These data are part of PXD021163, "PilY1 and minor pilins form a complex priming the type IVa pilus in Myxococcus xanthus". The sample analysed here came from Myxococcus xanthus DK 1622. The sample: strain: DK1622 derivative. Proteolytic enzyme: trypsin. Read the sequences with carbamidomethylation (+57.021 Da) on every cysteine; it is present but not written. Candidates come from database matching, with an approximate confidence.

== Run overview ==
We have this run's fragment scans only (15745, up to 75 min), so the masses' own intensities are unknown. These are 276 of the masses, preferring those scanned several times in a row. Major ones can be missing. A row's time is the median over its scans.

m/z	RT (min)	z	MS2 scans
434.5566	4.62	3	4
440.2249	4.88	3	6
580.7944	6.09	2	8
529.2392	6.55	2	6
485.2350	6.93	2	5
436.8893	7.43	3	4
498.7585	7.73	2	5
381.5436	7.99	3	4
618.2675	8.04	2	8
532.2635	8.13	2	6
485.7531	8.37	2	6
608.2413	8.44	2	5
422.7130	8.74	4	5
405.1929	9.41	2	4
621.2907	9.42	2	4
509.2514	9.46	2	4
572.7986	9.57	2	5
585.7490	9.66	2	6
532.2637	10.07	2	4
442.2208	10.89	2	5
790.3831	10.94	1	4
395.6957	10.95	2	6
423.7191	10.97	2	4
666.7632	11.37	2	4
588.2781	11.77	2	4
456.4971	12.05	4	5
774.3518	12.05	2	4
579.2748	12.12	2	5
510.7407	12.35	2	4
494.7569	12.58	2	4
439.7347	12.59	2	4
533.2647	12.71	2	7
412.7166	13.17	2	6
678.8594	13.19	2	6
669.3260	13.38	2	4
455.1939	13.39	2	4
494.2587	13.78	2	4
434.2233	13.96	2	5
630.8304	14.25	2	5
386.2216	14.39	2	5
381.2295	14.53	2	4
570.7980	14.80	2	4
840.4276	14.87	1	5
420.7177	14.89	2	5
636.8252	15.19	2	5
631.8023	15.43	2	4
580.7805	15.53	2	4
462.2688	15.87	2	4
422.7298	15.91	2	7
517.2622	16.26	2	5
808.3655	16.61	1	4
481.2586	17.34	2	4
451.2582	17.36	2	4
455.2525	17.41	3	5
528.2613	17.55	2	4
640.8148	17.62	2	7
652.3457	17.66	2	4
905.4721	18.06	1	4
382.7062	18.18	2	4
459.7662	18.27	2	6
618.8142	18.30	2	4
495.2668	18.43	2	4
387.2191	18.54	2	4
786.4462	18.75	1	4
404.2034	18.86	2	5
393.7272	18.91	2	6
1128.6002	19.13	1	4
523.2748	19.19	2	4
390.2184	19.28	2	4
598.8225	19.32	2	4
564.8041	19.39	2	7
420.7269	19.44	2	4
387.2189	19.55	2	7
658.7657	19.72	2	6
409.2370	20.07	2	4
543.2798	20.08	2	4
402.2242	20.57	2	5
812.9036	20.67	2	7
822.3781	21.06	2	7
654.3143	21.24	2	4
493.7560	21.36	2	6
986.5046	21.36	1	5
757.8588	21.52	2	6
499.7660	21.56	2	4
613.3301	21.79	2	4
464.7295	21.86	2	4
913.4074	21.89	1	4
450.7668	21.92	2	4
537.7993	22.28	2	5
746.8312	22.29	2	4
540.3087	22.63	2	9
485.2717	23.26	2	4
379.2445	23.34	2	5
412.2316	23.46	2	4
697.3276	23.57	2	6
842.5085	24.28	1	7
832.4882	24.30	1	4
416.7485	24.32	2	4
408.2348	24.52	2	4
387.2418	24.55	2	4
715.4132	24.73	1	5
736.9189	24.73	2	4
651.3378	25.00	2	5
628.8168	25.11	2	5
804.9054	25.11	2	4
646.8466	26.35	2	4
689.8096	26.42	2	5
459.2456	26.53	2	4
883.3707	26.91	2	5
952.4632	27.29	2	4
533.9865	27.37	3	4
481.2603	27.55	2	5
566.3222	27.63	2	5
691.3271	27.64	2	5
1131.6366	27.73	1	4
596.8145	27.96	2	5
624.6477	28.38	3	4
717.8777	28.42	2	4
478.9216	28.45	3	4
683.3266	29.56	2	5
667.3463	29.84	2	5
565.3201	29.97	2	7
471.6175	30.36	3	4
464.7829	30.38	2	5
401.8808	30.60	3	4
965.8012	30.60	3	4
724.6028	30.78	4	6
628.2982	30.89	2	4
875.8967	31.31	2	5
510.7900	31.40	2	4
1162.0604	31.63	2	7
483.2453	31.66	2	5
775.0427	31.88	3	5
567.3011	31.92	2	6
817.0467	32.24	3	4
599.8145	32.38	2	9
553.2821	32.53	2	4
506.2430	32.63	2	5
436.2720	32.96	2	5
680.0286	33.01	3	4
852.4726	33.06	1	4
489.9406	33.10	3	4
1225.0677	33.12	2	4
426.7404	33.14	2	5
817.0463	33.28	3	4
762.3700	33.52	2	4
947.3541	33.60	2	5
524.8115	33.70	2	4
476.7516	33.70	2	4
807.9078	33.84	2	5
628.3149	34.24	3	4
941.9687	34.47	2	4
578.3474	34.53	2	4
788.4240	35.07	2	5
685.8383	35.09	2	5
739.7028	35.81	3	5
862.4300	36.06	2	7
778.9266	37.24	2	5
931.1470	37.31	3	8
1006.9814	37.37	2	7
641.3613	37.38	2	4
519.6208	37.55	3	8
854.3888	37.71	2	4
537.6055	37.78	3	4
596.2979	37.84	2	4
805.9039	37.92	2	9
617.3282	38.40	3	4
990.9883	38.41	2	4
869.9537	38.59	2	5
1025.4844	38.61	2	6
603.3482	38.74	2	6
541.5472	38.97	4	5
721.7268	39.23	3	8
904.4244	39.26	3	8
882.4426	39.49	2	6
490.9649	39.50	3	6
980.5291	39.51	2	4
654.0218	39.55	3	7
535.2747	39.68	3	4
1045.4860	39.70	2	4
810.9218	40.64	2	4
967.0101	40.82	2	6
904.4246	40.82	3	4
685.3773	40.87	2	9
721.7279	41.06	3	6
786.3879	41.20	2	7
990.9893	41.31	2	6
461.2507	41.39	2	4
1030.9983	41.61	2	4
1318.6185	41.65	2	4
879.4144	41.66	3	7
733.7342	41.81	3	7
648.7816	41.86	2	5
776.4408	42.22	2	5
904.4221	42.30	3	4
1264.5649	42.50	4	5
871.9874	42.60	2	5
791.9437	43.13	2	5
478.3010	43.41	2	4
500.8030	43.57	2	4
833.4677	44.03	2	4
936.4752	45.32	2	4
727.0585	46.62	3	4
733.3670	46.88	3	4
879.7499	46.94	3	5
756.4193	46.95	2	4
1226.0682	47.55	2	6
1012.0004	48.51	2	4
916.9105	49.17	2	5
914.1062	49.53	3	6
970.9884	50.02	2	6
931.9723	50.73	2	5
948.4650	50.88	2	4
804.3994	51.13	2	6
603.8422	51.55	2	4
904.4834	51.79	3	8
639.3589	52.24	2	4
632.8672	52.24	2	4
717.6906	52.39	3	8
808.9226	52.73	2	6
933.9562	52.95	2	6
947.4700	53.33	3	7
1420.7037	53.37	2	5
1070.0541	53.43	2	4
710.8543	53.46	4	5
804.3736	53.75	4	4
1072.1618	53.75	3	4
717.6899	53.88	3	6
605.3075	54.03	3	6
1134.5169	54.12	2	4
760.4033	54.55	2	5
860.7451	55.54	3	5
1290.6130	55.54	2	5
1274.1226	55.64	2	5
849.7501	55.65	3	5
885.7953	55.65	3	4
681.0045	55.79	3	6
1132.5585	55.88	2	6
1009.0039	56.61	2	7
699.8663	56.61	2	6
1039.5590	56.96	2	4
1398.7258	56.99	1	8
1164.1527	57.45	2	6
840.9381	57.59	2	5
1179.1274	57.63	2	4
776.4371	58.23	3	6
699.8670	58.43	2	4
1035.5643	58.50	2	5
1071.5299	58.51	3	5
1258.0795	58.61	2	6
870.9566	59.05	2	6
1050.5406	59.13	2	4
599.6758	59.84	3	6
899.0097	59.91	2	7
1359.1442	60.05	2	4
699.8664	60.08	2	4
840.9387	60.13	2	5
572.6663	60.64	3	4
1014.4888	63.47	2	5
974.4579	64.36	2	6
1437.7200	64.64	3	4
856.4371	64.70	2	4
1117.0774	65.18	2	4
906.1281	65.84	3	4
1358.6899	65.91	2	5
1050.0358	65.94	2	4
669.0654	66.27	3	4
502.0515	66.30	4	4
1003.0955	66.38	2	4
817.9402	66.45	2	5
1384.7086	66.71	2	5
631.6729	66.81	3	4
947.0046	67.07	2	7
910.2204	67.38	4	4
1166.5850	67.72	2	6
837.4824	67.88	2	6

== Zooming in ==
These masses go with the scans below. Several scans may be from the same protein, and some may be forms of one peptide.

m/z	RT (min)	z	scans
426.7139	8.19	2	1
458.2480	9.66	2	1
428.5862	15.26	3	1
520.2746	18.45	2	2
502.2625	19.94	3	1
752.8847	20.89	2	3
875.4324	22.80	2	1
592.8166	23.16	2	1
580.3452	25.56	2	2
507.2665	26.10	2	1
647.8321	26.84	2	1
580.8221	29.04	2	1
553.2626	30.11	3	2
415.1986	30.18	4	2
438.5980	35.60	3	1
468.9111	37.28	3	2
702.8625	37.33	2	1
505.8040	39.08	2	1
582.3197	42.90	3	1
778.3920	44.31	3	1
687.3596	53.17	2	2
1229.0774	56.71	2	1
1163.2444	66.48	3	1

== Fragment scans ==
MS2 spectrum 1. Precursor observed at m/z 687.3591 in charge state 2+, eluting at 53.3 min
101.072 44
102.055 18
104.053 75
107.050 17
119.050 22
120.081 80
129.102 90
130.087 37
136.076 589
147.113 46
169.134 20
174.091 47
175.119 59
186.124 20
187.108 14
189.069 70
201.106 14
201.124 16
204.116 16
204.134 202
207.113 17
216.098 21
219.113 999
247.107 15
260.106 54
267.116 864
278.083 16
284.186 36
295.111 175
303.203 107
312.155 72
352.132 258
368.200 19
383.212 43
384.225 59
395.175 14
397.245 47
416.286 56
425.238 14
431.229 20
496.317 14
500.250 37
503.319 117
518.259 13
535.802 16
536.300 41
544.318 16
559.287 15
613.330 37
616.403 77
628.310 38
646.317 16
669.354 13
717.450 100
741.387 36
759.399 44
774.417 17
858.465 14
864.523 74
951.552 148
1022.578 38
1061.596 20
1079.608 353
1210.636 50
Sequence: YMGASFTLSLVGK
P(correct): 99%
From: Type VI secretion protein (MXAN_4808, Q1D304)
Marked peaks:
imm. M 104.053
imm. F 120.081
y1-H2O 129.102
y1-NH3 130.087
imm. Y 136.076
y1 147.113
y2-H2O 186.124
y2-NH3 187.108
internal MG 189.069
internal LS 201.124
y2 204.134
internal GAS 216.098
internal MGA 260.106
a2 267.116
b2 295.111
y3 303.203
b3 352.132
y4 416.286
y5 503.319
y6 616.403
y7 717.450
y8 864.523
y9 951.552
y11-H2O 1061.596
y11 1079.608

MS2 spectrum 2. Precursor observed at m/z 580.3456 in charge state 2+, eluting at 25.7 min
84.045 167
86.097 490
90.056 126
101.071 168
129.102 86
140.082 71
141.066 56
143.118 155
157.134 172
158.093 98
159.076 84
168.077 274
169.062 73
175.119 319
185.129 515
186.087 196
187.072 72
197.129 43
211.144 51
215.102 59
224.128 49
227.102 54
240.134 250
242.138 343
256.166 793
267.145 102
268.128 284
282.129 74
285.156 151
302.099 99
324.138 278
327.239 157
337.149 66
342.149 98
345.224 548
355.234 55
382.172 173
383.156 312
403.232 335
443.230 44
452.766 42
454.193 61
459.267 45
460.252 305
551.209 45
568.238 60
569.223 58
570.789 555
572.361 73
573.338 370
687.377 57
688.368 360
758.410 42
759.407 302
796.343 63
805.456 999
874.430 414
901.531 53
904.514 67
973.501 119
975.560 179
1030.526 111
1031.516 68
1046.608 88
Sequence: IAAVPEIYKR
P(correct): 99%
From: Pyruvate dehydrogenase E1 component subunit alpha (pdhA, Q1D8Y8)
Marked peaks:
imm. E-H2O 84.045
imm. L/I 86.097
a2 157.134
y1-NH3 158.093
y1 175.119
b2 185.129
b3 256.166
a4 327.239
b4 355.234
y6++ 403.232
y7++ 452.766
y6 805.456
y8 975.560
y9 1046.608
Further peaks fit a co-eluting peptide: QGVDADINGLR (2+), giving b2 186.087, b3 285.156, y3 345.224, y4 459.267, y6 687.377

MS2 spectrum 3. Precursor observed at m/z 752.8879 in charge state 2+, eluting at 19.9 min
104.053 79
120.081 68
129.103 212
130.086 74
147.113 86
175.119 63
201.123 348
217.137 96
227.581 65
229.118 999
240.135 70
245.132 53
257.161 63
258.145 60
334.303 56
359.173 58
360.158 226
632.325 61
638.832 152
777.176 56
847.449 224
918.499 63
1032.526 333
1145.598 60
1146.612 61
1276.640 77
Sequence: VEMLNASKEDLQK
P(correct): 99%
From: Type VI secretion protein (MXAN_4808, Q1D304)
Marked peaks:
imm. M 104.053
y1-H2O 129.103
y1-NH3 130.086
y1 147.113
a2 201.123
internal ML-CO 217.137
b2 229.118
internal ML 245.132
y2-H2O 257.161
y2-NH3 258.145
internal MLN 359.173
b3 360.158
y5 632.325
y11++ 638.832
y7 847.449
y8 918.499
y9 1032.526
y11 1276.640

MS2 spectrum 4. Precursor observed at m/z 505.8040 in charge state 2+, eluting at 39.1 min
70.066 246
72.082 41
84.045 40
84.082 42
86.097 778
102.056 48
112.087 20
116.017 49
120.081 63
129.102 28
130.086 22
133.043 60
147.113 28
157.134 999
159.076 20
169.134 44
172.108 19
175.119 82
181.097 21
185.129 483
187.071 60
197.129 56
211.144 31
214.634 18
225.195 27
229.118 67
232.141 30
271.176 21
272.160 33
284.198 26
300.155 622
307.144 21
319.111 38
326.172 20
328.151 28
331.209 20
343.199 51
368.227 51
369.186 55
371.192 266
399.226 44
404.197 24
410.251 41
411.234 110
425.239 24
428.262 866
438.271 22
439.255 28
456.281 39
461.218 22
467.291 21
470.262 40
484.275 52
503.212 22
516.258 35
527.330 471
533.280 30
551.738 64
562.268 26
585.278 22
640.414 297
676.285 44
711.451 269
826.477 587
Sequence: ALDALVPVGR
P(correct): 99%
From: ATP synthase subunit alpha (atpA, Q1CWT2)
Marked peaks:
imm. P 70.066
imm. V 72.082
imm. L/I 86.097
imm. R-NH3 112.087
a2 157.134
internal DA-CO 159.076
internal VP-CO 169.134
y1 175.119
b2 185.129
internal DA 187.071
internal VP 197.129
internal LD 229.118
y2 232.141
a3 272.160
internal ALV 284.198
b3 300.155
y3 331.209
a4 343.199
b4 371.192
internal DALV 399.226
y4-H2O 410.251
y4-NH3 411.234
y4 428.262
a5 456.281
b5 484.275
y5 527.330
y6 640.414
y7 711.451
y8 826.477

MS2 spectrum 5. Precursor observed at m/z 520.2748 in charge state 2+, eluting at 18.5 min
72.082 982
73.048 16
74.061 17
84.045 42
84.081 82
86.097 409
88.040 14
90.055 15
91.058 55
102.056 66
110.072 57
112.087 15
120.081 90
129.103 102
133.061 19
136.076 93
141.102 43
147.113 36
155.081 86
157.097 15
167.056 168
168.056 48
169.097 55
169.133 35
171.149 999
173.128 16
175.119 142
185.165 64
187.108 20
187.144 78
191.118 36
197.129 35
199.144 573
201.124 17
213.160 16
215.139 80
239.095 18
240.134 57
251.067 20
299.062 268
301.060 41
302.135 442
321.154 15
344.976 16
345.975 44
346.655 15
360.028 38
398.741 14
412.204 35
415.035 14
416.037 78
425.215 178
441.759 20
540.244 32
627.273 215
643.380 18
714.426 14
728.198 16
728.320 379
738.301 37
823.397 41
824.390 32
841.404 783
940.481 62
Sequence: VVLTSDSYR
P(correct): 99%
From: Serine acetyltransferase (MXAN_7449, Q1CVL9)
Marked peaks:
imm. V 72.082
imm. T 74.061
imm. L/I 86.097
imm. D 88.040
imm. R-NH3 112.087
imm. Y 136.076
a2 171.149
y1 175.119
internal VL-CO 185.165
internal LT-CO 187.144
internal LT-H2O 197.129
b2 199.144
internal VL 213.160
internal LT 215.139
y2-NH3 321.154
y7-H2O++ 412.204
y3 425.215
y4 540.244
y5 627.273
y6 728.320
y7-H2O 823.397
y7 841.404
y8 940.481

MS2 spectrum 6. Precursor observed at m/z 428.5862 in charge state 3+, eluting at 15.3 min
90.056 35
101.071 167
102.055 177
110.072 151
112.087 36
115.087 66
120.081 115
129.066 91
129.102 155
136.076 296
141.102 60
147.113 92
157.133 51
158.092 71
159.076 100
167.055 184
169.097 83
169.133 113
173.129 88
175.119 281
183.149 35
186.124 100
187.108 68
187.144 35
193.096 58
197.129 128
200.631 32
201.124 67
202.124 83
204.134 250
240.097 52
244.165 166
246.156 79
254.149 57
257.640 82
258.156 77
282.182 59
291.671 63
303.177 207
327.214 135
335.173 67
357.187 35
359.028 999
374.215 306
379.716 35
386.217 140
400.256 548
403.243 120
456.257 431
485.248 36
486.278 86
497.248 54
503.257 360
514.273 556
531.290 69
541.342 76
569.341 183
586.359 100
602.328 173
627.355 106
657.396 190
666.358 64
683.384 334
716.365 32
Sequence: RTQQIASVPVGK
P(correct): 99%
From: ATP synthase subunit alpha (atpA, Q1CWT2)
Marked peaks:
imm. Q 101.071
imm. R-NH3 112.087
y1-H2O 129.102
y1 147.113
y2-H2O 186.124
y2-NH3 187.108
y4++ 200.631
y2 204.134
internal PVG 254.149
b4++ 257.640
b2 258.156
b3 386.217
y4 400.256
a4 486.278
b4-NH3 497.248
b4 514.273
y6 586.359
b5 627.355
y7 657.396

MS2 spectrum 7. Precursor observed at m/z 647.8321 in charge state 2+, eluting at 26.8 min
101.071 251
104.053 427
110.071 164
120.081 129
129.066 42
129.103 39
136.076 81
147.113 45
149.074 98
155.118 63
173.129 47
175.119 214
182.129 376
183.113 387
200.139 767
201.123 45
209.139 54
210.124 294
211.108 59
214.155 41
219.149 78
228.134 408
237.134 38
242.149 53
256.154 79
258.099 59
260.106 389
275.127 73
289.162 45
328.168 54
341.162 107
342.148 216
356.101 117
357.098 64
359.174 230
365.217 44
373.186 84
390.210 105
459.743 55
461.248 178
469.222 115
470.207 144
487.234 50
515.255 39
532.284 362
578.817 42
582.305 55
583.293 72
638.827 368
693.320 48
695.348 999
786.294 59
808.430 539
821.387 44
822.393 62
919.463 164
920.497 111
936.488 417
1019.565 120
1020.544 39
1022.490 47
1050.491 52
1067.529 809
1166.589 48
Sequence: QVMQIYAATNR
P(correct): 99%
From: ATP synthase subunit alpha (atpA, Q1CWT2)
Marked peaks:
a1 101.071
imm. M 104.053
imm. Y 136.076
y1 175.119
a2 200.139
b2-H2O 210.124
b2-NH3 211.108
internal QI-CO 214.155
b2 228.134
internal QI 242.149
internal MQ 260.106
y2 289.162
b3-H2O 341.162
b3-NH3 342.148
b3 359.174
y3-NH3 373.186
y3 390.210
y8-H2O++ 459.743
y4 461.248
b4-H2O 469.222
b4-NH3 470.207
b4 487.234
y5-NH3 515.255
y5 532.284
b5-H2O 582.305
b5-NH3 583.293
parent-H2O++ 638.827
y6 695.348
y7 808.430
y8-NH3 919.463
y8 936.488
y9 1067.529
y10 1166.589

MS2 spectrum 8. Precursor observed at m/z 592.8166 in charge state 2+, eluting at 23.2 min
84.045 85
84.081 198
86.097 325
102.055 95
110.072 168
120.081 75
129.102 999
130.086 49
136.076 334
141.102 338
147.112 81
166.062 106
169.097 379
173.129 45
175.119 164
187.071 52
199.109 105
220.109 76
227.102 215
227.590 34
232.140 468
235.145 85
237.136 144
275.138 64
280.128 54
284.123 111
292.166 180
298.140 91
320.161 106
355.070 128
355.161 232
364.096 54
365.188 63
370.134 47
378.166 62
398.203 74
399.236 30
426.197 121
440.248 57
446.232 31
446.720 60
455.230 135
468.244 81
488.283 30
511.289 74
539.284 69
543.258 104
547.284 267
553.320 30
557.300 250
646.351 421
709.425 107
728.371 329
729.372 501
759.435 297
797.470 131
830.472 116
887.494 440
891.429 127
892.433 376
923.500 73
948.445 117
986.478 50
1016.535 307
Sequence: APEGAIVTVDGR
P(correct): 99%
From: Serine/threonine protein kinase (MXAN_4434, Q1D418)
Marked peaks:
imm. E-H2O 84.045
imm. L/I 86.097
imm. E 102.055
a2 141.102
b2 169.097
y1 175.119
internal EG 187.071
internal PE-CO 199.109
internal PE 227.102
y2 232.140
b3-H2O 280.128
internal PEG 284.123
b3 298.140
b4 355.161
a5 398.203
b5 426.197
y4 446.232
internal PEGAI 468.244
a6 511.289
b6 539.284
y5 547.284
y11++ 557.300
y6 646.351
y7 759.435
y8 830.472
y9 887.494
y10 1016.535

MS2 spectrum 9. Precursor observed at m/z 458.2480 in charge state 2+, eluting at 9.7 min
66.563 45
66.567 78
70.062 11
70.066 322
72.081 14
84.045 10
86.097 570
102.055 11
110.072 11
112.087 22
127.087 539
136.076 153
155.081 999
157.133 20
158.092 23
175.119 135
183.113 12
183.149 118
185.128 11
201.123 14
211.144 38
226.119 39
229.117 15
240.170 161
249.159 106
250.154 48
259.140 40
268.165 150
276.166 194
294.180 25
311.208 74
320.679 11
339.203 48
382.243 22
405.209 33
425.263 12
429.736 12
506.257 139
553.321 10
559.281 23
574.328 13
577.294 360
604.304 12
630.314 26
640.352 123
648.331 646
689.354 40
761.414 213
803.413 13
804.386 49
Sequence: GPIAATETR
P(correct): 99%
From: ATP synthase subunit alpha (atpA, Q1CWT2)
Marked peaks:
imm. P 70.066
imm. E-H2O 84.045
imm. L/I 86.097
imm. E 102.055
imm. R-NH3 112.087
a2 127.087
b2 155.081
internal IA-CO 157.133
y1-NH3 158.092
y1 175.119
internal PI-CO 183.149
internal IA 185.128
internal PI 211.144
a3 240.170
b3-H2O 250.154
y2-NH3 259.140
b3 268.165
y2 276.166
a4 311.208
b4 339.203
y3 405.209
y8++ 429.736
y4 506.257
y5-H2O 559.281
y5 577.294
y6-H2O 630.314
y6 648.331
y7 761.414
Further peaks fit a co-eluting peptide: LYSQLHR (2+), giving y3 425.263, y4 553.321, y5 640.352, y6 803.413

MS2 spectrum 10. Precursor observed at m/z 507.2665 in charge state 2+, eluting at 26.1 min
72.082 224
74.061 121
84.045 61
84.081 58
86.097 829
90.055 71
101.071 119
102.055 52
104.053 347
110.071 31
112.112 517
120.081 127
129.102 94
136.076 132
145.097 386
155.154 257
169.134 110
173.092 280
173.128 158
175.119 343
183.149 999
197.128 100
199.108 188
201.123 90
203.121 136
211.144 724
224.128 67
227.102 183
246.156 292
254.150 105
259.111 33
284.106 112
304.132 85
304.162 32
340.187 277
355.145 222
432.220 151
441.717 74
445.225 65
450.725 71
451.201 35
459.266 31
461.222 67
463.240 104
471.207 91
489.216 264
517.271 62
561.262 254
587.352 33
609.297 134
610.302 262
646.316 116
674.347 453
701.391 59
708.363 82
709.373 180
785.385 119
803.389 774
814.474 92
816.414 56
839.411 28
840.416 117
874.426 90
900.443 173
Sequence: LPELEDAAR
P(correct): 99%
From: Oxidoreductase, short-chain dehydrogenase/reductase family (MXAN_1977, Q1DAW1)
Marked peaks:
imm. E-H2O 84.045
imm. L/I 86.097
imm. E 102.055
y1 175.119
a2 183.149
internal PE-CO 199.108
b2 211.144
internal PE 227.102
y2 246.156
b3 340.187
y4 432.220
y8-H2O++ 441.717
y8++ 450.725
y5 561.262
y6 674.347
y7-H2O 785.385
y7 803.389
b8 839.411
y8 900.443

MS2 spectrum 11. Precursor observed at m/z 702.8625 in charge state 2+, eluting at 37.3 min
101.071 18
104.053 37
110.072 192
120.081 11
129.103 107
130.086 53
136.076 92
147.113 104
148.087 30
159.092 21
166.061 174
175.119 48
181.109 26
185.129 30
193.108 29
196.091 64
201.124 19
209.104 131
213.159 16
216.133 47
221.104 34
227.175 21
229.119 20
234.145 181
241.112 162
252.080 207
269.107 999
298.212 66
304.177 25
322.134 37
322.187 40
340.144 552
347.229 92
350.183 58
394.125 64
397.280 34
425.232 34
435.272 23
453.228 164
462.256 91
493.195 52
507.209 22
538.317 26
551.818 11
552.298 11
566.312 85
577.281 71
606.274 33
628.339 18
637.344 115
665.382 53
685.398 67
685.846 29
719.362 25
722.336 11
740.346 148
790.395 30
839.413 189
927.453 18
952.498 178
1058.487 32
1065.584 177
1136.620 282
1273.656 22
Sequence: MHALIVYDDLSK
P(correct): 99%
From: ATP synthase subunit alpha (atpA, Q1CWT2)
Marked peaks:
imm. M 104.053
imm. H 110.072
y1-H2O 129.103
y1-NH3 130.086
imm. Y 136.076
y1 147.113
internal HA-CO 181.109
internal AL 185.129
internal LS 201.124
internal HA 209.104
internal IV 213.159
y2-H2O 216.133
internal LI 227.175
internal DL 229.119
y2 234.145
a2 241.112
b2 269.107
internal ALI 298.212
b3-H2O 322.134
internal HAL 322.187
b3 340.144
y3 347.229
internal YDD 394.125
internal ALIV 397.280
a4 425.232
internal HALI 435.272
b4 453.228
y4 462.256
internal VYDD 493.195
internal YDDL 507.209
a5 538.317
b5 566.312
y5 577.281
y11-H2O++ 628.339
y11++ 637.344
b6 665.382
y6-H2O 722.336
y6 740.346
y7 839.413
y8 952.498
y9 1065.584
y10 1136.620

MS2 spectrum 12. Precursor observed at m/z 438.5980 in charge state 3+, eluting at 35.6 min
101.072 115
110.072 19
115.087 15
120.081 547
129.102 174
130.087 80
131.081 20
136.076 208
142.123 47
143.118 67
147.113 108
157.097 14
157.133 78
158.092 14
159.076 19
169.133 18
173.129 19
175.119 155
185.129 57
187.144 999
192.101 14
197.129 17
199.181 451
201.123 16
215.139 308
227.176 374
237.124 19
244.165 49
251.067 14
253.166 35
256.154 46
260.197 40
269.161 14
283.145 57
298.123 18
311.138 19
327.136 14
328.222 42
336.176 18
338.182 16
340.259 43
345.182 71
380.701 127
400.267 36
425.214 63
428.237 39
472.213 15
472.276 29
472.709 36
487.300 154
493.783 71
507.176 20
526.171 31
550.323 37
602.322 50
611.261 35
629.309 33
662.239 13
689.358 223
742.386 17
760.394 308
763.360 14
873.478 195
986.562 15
Sequence: TLLLLASDSPKR
P(correct): 99%
From: TIGR02265 family protein (MXAN_7352, Q1CVW3)
Marked peaks:
internal AS-CO 131.081
internal LA-CO 157.133
y1-NH3 158.092
internal AS 159.076
y1 175.119
internal LA 185.129
a2 187.144
b2-H2O 197.129
internal LL-CO 199.181
b2 215.139
internal LL 227.176
b3 328.222
y6-H2O++ 336.176
internal LLL 340.259
y6++ 345.182
y7++ 380.701
y3 400.267
y8-H2O++ 428.237
y4 487.300
y9++ 493.783
y10++ 550.323
y5 602.322
y6 689.358
y7-H2O 742.386
y7 760.394
y8 873.478
y9 986.562

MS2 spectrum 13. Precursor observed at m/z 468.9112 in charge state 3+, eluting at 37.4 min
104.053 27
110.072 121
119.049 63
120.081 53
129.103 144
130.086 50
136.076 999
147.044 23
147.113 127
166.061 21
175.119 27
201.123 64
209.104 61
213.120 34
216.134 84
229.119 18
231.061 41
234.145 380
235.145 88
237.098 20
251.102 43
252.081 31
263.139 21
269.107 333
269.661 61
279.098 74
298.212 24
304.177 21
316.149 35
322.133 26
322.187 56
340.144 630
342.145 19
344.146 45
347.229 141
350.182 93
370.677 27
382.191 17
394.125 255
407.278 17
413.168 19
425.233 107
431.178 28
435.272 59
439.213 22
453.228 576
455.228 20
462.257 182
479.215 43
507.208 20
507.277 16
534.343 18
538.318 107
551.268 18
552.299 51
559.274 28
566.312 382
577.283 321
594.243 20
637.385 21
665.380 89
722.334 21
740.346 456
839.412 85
Same neutral mass as scan 11, at another charge and at about the same time. Shared peaks include scan 11's b6, y1, y2, y3, y4, y5, y6 and y7.
Sequence: MHALIVYDDLSK
P(correct): 99%
From: ATP synthase subunit alpha (atpA, Q1CWT2)
Marked peaks:
imm. M 104.053
imm. H 110.072
y1-H2O 129.103
y1-NH3 130.086
imm. Y 136.076
y1 147.113
internal LS 201.123
internal HA 209.104
y2-H2O 216.134
internal DL 229.119
internal DD 231.061
y2 234.145
internal VY-CO 235.145
internal YD-CO 251.102
internal VY 263.139
b2 269.107
internal YD 279.098
internal ALI 298.212
internal DLS 316.149
b3-H2O 322.133
internal HAL 322.187
b3 340.144
internal DDL 344.146
y3 347.229
y6++ 370.677
internal YDD 394.125
a4 425.233
internal DDLS 431.178
internal HALI 435.272
b4 453.228
y4 462.257
internal YDDL 507.208
a5 538.318
y5-H2O 559.274
b5 566.312
y5 577.283
a6 637.385
b6 665.380
y6-H2O 722.334
y6 740.346
y7 839.412

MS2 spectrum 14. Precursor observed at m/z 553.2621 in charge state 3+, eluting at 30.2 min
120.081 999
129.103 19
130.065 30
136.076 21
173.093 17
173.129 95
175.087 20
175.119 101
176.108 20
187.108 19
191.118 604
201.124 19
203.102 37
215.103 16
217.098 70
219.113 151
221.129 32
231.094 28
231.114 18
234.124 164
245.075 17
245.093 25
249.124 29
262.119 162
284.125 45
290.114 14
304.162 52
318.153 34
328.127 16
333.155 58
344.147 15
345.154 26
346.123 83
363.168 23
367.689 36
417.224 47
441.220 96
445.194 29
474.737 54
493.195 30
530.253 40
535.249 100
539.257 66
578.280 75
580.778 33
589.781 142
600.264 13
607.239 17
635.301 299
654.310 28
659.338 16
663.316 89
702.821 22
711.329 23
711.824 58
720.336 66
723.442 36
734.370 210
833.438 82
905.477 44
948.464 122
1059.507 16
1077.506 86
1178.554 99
Sequence: AFNFTEDVVGHHER
P(correct): 99%
From: Type VI secretion protein (MXAN_4808, Q1D304)
Marked peaks:
imm. F 120.081
y1 175.119
internal DV-CO 187.108
a2 191.118
internal DV 215.103
b2 219.113
internal FT-CO 221.129
internal FT-H2O 231.114
internal FN-CO 234.124
internal ED 245.075
internal FT 249.124
internal FN 262.119
y2 304.162
y5++ 318.153
b3 333.155
internal EDV 344.147
internal NFT-H2O 345.154
internal TED 346.123
internal NFT 363.168
y6++ 367.689
y7++ 417.224
y3 441.220
internal TEDV 445.194
y8++ 474.737
internal FTED 493.195
y9-H2O++ 530.253
y9++ 539.257
y4 578.280
y10-H2O++ 580.778
y10++ 589.781
y5 635.301
y11-H2O++ 654.310
y11++ 663.316
y12-H2O++ 711.329
y12-NH3++ 711.824
y12++ 720.336
y6 734.370
y7 833.438
y8 948.464
y9-H2O 1059.507
y9 1077.506
y10 1178.554

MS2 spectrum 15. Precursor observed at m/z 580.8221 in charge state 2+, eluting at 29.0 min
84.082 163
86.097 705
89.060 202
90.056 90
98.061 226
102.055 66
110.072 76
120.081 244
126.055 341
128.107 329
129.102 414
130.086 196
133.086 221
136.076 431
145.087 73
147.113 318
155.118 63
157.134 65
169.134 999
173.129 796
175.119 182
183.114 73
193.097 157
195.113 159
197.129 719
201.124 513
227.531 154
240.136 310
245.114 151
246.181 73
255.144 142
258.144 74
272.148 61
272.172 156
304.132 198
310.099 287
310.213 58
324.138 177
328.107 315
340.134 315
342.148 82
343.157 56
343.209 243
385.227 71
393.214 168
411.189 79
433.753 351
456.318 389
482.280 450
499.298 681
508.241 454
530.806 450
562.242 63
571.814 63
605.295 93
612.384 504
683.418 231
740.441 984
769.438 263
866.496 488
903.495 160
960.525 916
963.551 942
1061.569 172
Sequence: VTGYGALGVAPR
P(correct): 99%
From: Serine/threonine protein kinase (MXAN_4434, Q1D418)
Marked peaks:
imm. L/I 86.097
imm. Y 136.076
a2 173.129
y1 175.119
b2-H2O 183.114
b2 201.124
b3-H2O 240.136
y2-NH3 255.144
b3 258.144
y2 272.172
y3 343.209
y5 499.298
parent-H2O++ 571.814
y6 612.384
y7 683.418
y8 740.441
y9 903.495
y10 960.525
y11 1061.569

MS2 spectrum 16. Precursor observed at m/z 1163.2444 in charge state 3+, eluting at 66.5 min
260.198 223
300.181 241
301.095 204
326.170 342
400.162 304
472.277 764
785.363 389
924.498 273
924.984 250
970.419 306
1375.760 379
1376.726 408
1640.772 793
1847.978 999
Sequence: CASVAAMAHAPFIGNAAPEVFGEESFLKLPDLK
P(correct): 60%
From: Type VI secretion protein (MXAN_4808, Q1D304), if the peptide is right
Marked peaks:
y2 260.198
b3-H2O 301.095
internal PEV 326.170
b4-H2O 400.162
y4 472.277
b16++ 785.363
y16++ 924.498
b10 970.419
y12 1375.760
b17 1640.772
y16 1847.978

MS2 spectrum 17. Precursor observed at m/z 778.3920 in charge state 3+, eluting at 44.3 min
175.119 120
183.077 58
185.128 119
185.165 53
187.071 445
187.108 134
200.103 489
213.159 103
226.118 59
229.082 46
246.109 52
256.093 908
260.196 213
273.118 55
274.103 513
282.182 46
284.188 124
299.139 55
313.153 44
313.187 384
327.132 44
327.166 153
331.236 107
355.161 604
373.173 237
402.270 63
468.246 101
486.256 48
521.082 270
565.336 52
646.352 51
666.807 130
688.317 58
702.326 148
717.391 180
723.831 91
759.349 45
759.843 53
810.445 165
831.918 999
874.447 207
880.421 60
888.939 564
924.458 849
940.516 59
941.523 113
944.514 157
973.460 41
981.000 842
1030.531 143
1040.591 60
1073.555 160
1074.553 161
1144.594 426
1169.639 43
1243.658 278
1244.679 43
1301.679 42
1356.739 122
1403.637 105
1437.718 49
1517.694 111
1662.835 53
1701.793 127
Sequence: DASVLANPQSEEERELYAAIK
P(correct): 99%
From: Adenosylhomocysteinase (ahcY, Q1CY84)
Marked peaks:
internal LA 185.128
internal VL-CO 185.165
b2 187.071
internal SV 187.108
internal VL 213.159
internal PQ 226.118
a3 246.109
b3-H2O 256.093
y2 260.196
b3 274.103
y3 331.236
b4-H2O 355.161
b4 373.173
y4 402.270
b5-H2O 468.246
b5 486.256
y5 565.336
y14++ 831.918
y15-NH3++ 880.421
y15++ 888.939
y16++ 924.458
y17++ 981.000
y18++ 1030.531
y12 1437.718
y14 1662.835

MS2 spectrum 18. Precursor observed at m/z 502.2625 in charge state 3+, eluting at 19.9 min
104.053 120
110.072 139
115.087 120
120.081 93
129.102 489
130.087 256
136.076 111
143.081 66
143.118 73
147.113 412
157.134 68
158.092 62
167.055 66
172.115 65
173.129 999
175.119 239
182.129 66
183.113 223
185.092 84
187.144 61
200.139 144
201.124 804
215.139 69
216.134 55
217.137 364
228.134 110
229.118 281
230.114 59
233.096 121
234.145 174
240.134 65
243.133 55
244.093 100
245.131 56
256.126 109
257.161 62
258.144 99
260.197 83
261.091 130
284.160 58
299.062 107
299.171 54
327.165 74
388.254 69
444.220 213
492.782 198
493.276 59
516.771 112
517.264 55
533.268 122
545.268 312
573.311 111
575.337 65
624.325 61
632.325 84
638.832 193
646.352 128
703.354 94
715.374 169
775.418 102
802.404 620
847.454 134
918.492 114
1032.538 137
The same neutral mass as scan 3, in a different charge state and at about the same time. Shared peaks include scan 3's b2, y1, y5, y7, y8, y9 and y11++.
Sequence: VEMLNASKEDLQK
P(correct): 99%
From: Type VI secretion protein (MXAN_4808, Q1D304)
Marked peaks:
imm. M 104.053
y1-H2O 129.102
y1-NH3 130.087
y1 147.113
a2 201.124
b2 229.118
y2-H2O 257.161
y2-NH3 258.144
internal LNA 299.171
y3 388.254
y9++ 516.771
y10++ 573.311
y5 632.325
y11++ 638.832
y12++ 703.354
y7 847.454
y8 918.492
y9 1032.538
Further peaks fit a co-eluting peptide: SLSGLTGPDR (2+), giving y1 175.119, y4 444.220, y5 545.268, y7 715.374, y8 802.404

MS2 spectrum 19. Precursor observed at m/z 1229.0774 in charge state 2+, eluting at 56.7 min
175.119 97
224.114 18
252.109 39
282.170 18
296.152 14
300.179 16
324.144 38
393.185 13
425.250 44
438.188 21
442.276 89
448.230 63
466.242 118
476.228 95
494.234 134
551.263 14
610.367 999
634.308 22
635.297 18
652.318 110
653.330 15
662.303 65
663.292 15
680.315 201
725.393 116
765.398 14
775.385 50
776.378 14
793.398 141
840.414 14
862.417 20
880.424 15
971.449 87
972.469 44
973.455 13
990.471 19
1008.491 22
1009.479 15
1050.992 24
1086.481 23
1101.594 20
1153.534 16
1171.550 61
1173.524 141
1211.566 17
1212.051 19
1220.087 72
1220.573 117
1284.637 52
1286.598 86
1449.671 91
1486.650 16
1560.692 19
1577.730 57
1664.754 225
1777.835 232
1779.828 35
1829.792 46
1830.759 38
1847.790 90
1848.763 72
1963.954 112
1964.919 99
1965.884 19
Sequence: ELNHWLSQYISDMDDPAPAVR
P(correct): 99%
From: Type VI secretion protein (MXAN_4808, Q1D304)
Marked peaks:
y1 175.119
internal NH-CO 224.114
internal NH 252.109
internal HW-CO 296.152
internal HW 324.144
y4-NH3 425.250
internal NHW 438.188
y4 442.276
a4 466.242
b4-H2O 476.228
b4 494.234
y6 610.367
b10-NH3++ 634.308
y12-NH3++ 635.297
a5 652.318
b5-H2O 662.303
b5-NH3 663.292
b5 680.315
y7 725.393
a6 765.398
b6-H2O 775.385
b6-NH3 776.378
b6 793.398
y8 840.414
b7-H2O 862.417
b7 880.424
y9 971.449
y17-H2O++ 973.455
b8-H2O 990.471
b8 1008.491
y18++ 1050.992
y10 1086.481
b9-H2O 1153.534
b9 1171.550
y11 1173.524
parent-H2O++ 1220.087
parent-NH3++ 1220.573
b10 1284.637
y12 1286.598
y13 1449.671
y14-NH3 1560.692
y14 1577.730
y15 1664.754
y16 1777.835
b15-H2O 1829.792
b15-NH3 1830.759
b15 1847.790

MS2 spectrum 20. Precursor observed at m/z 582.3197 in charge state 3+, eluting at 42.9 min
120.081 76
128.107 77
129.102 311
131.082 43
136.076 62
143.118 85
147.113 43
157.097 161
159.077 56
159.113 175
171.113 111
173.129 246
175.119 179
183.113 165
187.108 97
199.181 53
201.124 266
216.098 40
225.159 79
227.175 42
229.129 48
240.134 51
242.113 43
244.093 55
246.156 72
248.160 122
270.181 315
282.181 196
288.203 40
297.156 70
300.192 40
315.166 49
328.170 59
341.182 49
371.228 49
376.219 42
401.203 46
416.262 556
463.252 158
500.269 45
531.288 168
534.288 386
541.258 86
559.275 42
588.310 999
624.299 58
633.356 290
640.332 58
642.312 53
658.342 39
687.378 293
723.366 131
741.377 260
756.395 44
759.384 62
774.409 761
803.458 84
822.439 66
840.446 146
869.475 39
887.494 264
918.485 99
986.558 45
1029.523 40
Sequence: VTVAETGTVLSVGDGIAR
P(correct): 99%
From: ATP synthase subunit alpha (atpA, Q1CWT2)
Marked peaks:
internal TG-CO 131.082
internal VA-CO 143.118
internal TG 159.077
internal SV-CO 159.113
internal VA 171.113
a2 173.129
y1 175.119
b2-H2O 183.113
internal SV 187.108
b2 201.124
y2-NH3 229.129
y2 246.156
b3-H2O 282.181
b3 300.192
b4 371.228
internal TVAE 401.203
y4 416.262
b5 500.269
y5 531.288
y6 588.310
b7-H2O 640.332
b7 658.342
y7 687.378
b8-H2O 741.377
y8-H2O 756.395
b8 759.384
y8 774.409
b9-H2O 840.446
y9-H2O 869.475
y9 887.494
y10 986.558
Further peaks fit a co-eluting peptide: GVLLGVSAQDGLVASQTK (3+), giving y1 147.113, b2 157.097, y2 248.160, b3 270.181, y3 376.219, y4 463.252, y5 534.288, y6 633.356, y8 803.458, y9 918.485

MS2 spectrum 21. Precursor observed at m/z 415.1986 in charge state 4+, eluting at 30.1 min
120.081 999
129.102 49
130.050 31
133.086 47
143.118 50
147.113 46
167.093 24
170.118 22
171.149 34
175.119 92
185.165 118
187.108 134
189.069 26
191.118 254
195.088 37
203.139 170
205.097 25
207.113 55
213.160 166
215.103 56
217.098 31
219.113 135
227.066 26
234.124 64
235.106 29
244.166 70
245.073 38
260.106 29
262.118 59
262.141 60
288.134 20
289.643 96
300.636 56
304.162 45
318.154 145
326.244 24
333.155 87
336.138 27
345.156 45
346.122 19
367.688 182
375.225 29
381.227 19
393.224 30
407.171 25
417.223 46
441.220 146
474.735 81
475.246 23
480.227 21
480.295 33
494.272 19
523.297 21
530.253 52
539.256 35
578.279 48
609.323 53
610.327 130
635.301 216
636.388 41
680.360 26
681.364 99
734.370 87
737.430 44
Same neutral mass as scan 14, in a different charge state and at about the same time. The peaks in common include scan 14's y4, y5, y5++, y6, y6++, y7++, y8++ and y9++.
Sequence: AFNFTEDVVGHHER
P(correct): 99%
From: Type VI secretion protein (MXAN_4808, Q1D304)
Marked peaks:
imm. F 120.081
internal GH-CO 167.093
y1 175.119
internal DV-CO 187.108
a2 191.118
internal GH 195.088
internal DV 215.103
b2 219.113
internal FN-CO 234.124
internal FN 262.118
y4++ 289.643
y2 304.162
y5++ 318.154
b3 333.155
internal TED 346.122
y6++ 367.688
internal VVGH 393.224
y7++ 417.223
y3 441.220
y8++ 474.735
b4 480.227
y9-H2O++ 530.253
y9++ 539.256
y4 578.279
y5 635.301
y6 734.370

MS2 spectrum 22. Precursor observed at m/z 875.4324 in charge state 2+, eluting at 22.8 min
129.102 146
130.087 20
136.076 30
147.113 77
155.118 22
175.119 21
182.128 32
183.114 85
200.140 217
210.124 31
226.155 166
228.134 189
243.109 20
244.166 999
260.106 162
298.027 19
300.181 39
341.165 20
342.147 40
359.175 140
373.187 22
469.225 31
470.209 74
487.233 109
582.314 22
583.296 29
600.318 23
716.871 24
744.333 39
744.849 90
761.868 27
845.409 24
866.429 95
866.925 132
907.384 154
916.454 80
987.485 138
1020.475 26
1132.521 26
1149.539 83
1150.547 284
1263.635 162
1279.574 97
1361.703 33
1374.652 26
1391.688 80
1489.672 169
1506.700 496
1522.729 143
Compared with scan 7, this peptide measures about 455.20 Da heavier. The peaks in common include scan 7's b2, b3 and b4. Shifted by that mass: scan 7's y3 to 845.409 (y7 here), y4 to 916.454 (y8 here), y5 to 987.485 (y9 here), y6 to 1150.547 (y10 here), y7 to 1263.635 (y11 here).
Sequence: QVMQIYAATNRDDPK
P(correct): 99%
From: ATP synthase subunit alpha (atpA, Q1CWT2)
Marked peaks:
y1-H2O 129.102
y1-NH3 130.087
imm. Y 136.076
y1 147.113
a2 200.140
b2-H2O 210.124
y2-H2O 226.155
b2 228.134
y2 244.166
internal MQ 260.106
b3-H2O 341.165
b3-NH3 342.147
b3 359.175
internal MQI 373.187
b4-H2O 469.225
b4-NH3 470.209
b4 487.233
b5-NH3 583.296
b5 600.318
b13-H2O++ 744.849
y13++ 761.868
y7 845.409
parent-H2O++ 866.429
parent-NH3++ 866.925
y8 916.454
y9 987.485
y10 1150.547
y11 1263.635
b12-NH3 1374.652
b13-NH3 1489.672
b13 1506.700
y13 1522.729

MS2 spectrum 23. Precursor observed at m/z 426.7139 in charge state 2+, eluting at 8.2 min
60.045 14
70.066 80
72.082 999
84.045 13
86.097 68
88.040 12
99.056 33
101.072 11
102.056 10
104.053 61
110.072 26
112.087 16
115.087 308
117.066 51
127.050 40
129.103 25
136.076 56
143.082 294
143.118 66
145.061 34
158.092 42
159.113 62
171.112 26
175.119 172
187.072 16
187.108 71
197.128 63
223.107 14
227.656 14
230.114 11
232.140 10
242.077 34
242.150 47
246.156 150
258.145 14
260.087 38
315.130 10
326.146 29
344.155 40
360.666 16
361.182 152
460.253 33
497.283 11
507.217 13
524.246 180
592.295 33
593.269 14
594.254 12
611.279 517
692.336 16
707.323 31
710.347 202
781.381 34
Sequence: AAVSYGER
P(correct): 99%
From: TIGR02265 family protein (MXAN_7352, Q1CVW3)
Marked peaks:
imm. S 60.045
imm. V 72.082
imm. E-H2O 84.045
imm. E 102.056
imm. R-NH3 112.087
a2 115.087
imm. Y 136.076
b2 143.082
internal AV-CO 143.118
y1-NH3 158.092
internal VS-CO 159.113
internal AV 171.112
y1 175.119
internal GE 187.072
internal VS 187.108
b3 242.150
internal AVS 258.145
y3-NH3 344.155
y3 361.182
y4-NH3 507.217
y4 524.246
y5-H2O 593.269
y5-NH3 594.254
y5 611.279
y6-H2O 692.336
y6 710.347
y7 781.381

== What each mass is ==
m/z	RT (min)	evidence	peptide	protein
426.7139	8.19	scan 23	AAVSYGER	TIGR02265 family protein (Q1CVW3)
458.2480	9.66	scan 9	GPIAATETR	atpA
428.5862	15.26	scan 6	RTQQIASVPVGK	atpA
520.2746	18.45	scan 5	VVLTSDSYR	Serine acetyltransferase (Q1CVL9)
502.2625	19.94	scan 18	VEMLNASKEDLQK	Type VI secretion protein (Q1D304)
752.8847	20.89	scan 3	VEMLNASKEDLQK	Type VI secretion protein (Q1D304)
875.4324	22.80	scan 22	QVMQIYAATNRDDPK	atpA
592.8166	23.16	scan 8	APEGAIVTVDGR	Serine/threonine protein kinase (Q1D418)
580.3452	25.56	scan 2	IAAVPEIYKR	pdhA
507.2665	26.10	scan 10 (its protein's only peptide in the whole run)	LPELEDAAR	Oxidoreductase, short-chain dehydrogenase/reductase family (Q1DAW1) (rests on one peptide)
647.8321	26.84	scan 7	QVMQIYAATNR	atpA
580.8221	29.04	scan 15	VTGYGALGVAPR	Serine/threonine protein kinase (Q1D418)
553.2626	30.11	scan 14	AFNFTEDVVGHHER	Type VI secretion protein (Q1D304)
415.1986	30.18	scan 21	AFNFTEDVVGHHER	Type VI secretion protein (Q1D304)
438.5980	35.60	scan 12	TLLLLASDSPKR	TIGR02265 family protein (Q1CVW3)
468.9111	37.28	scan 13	MHALIVYDDLSK	atpA
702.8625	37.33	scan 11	MHALIVYDDLSK	atpA
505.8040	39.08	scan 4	ALDALVPVGR	atpA
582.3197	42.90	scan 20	VTVAETGTVLSVGDGIAR	atpA
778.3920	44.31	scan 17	DASVLANPQSEEERELYAAIK	ahcY
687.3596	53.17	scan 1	YMGASFTLSLVGK	Type VI secretion protein (Q1D304)
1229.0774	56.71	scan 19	ELNHWLSQYISDMDDPAPAVR	Type VI secretion protein (Q1D304)
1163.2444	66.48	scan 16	CASVAAMAHAPFIGNAAPEVFGEESFLKLPDLK (uncertain)	Type VI secretion protein (Q1D304), if the peptide is right

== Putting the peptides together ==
- Scans 1, 3, 14, 18, 19 and 21: 4 peptides of Type VI secretion protein (MXAN_4808, Q1D304). These scans cover residues 116-128, 260-273, 424-444 and 478-490 of its 494 residues. Scan 16 may belong here too.
- Scans 4, 6, 7, 9, 11, 13, 20 and 22: 7 peptides of ATP synthase subunit alpha (atpA, Q1CWT2). These scans cover residues 23-40, 90-101, 119-127, 152-161, 254-265 and 433-447 of its 515 residues.
- Scans 8 and 15: 2 peptides of Serine/threonine protein kinase (MXAN_4434, Q1D418). These scans cover residues 154-165 and 661-672 of its 724 residues.
- Scans 12 and 23: 2 peptides of TIGR02265 family protein (MXAN_7352, Q1CVW3). These scans cover residues 110-121 and 132-139 of its 198 residues.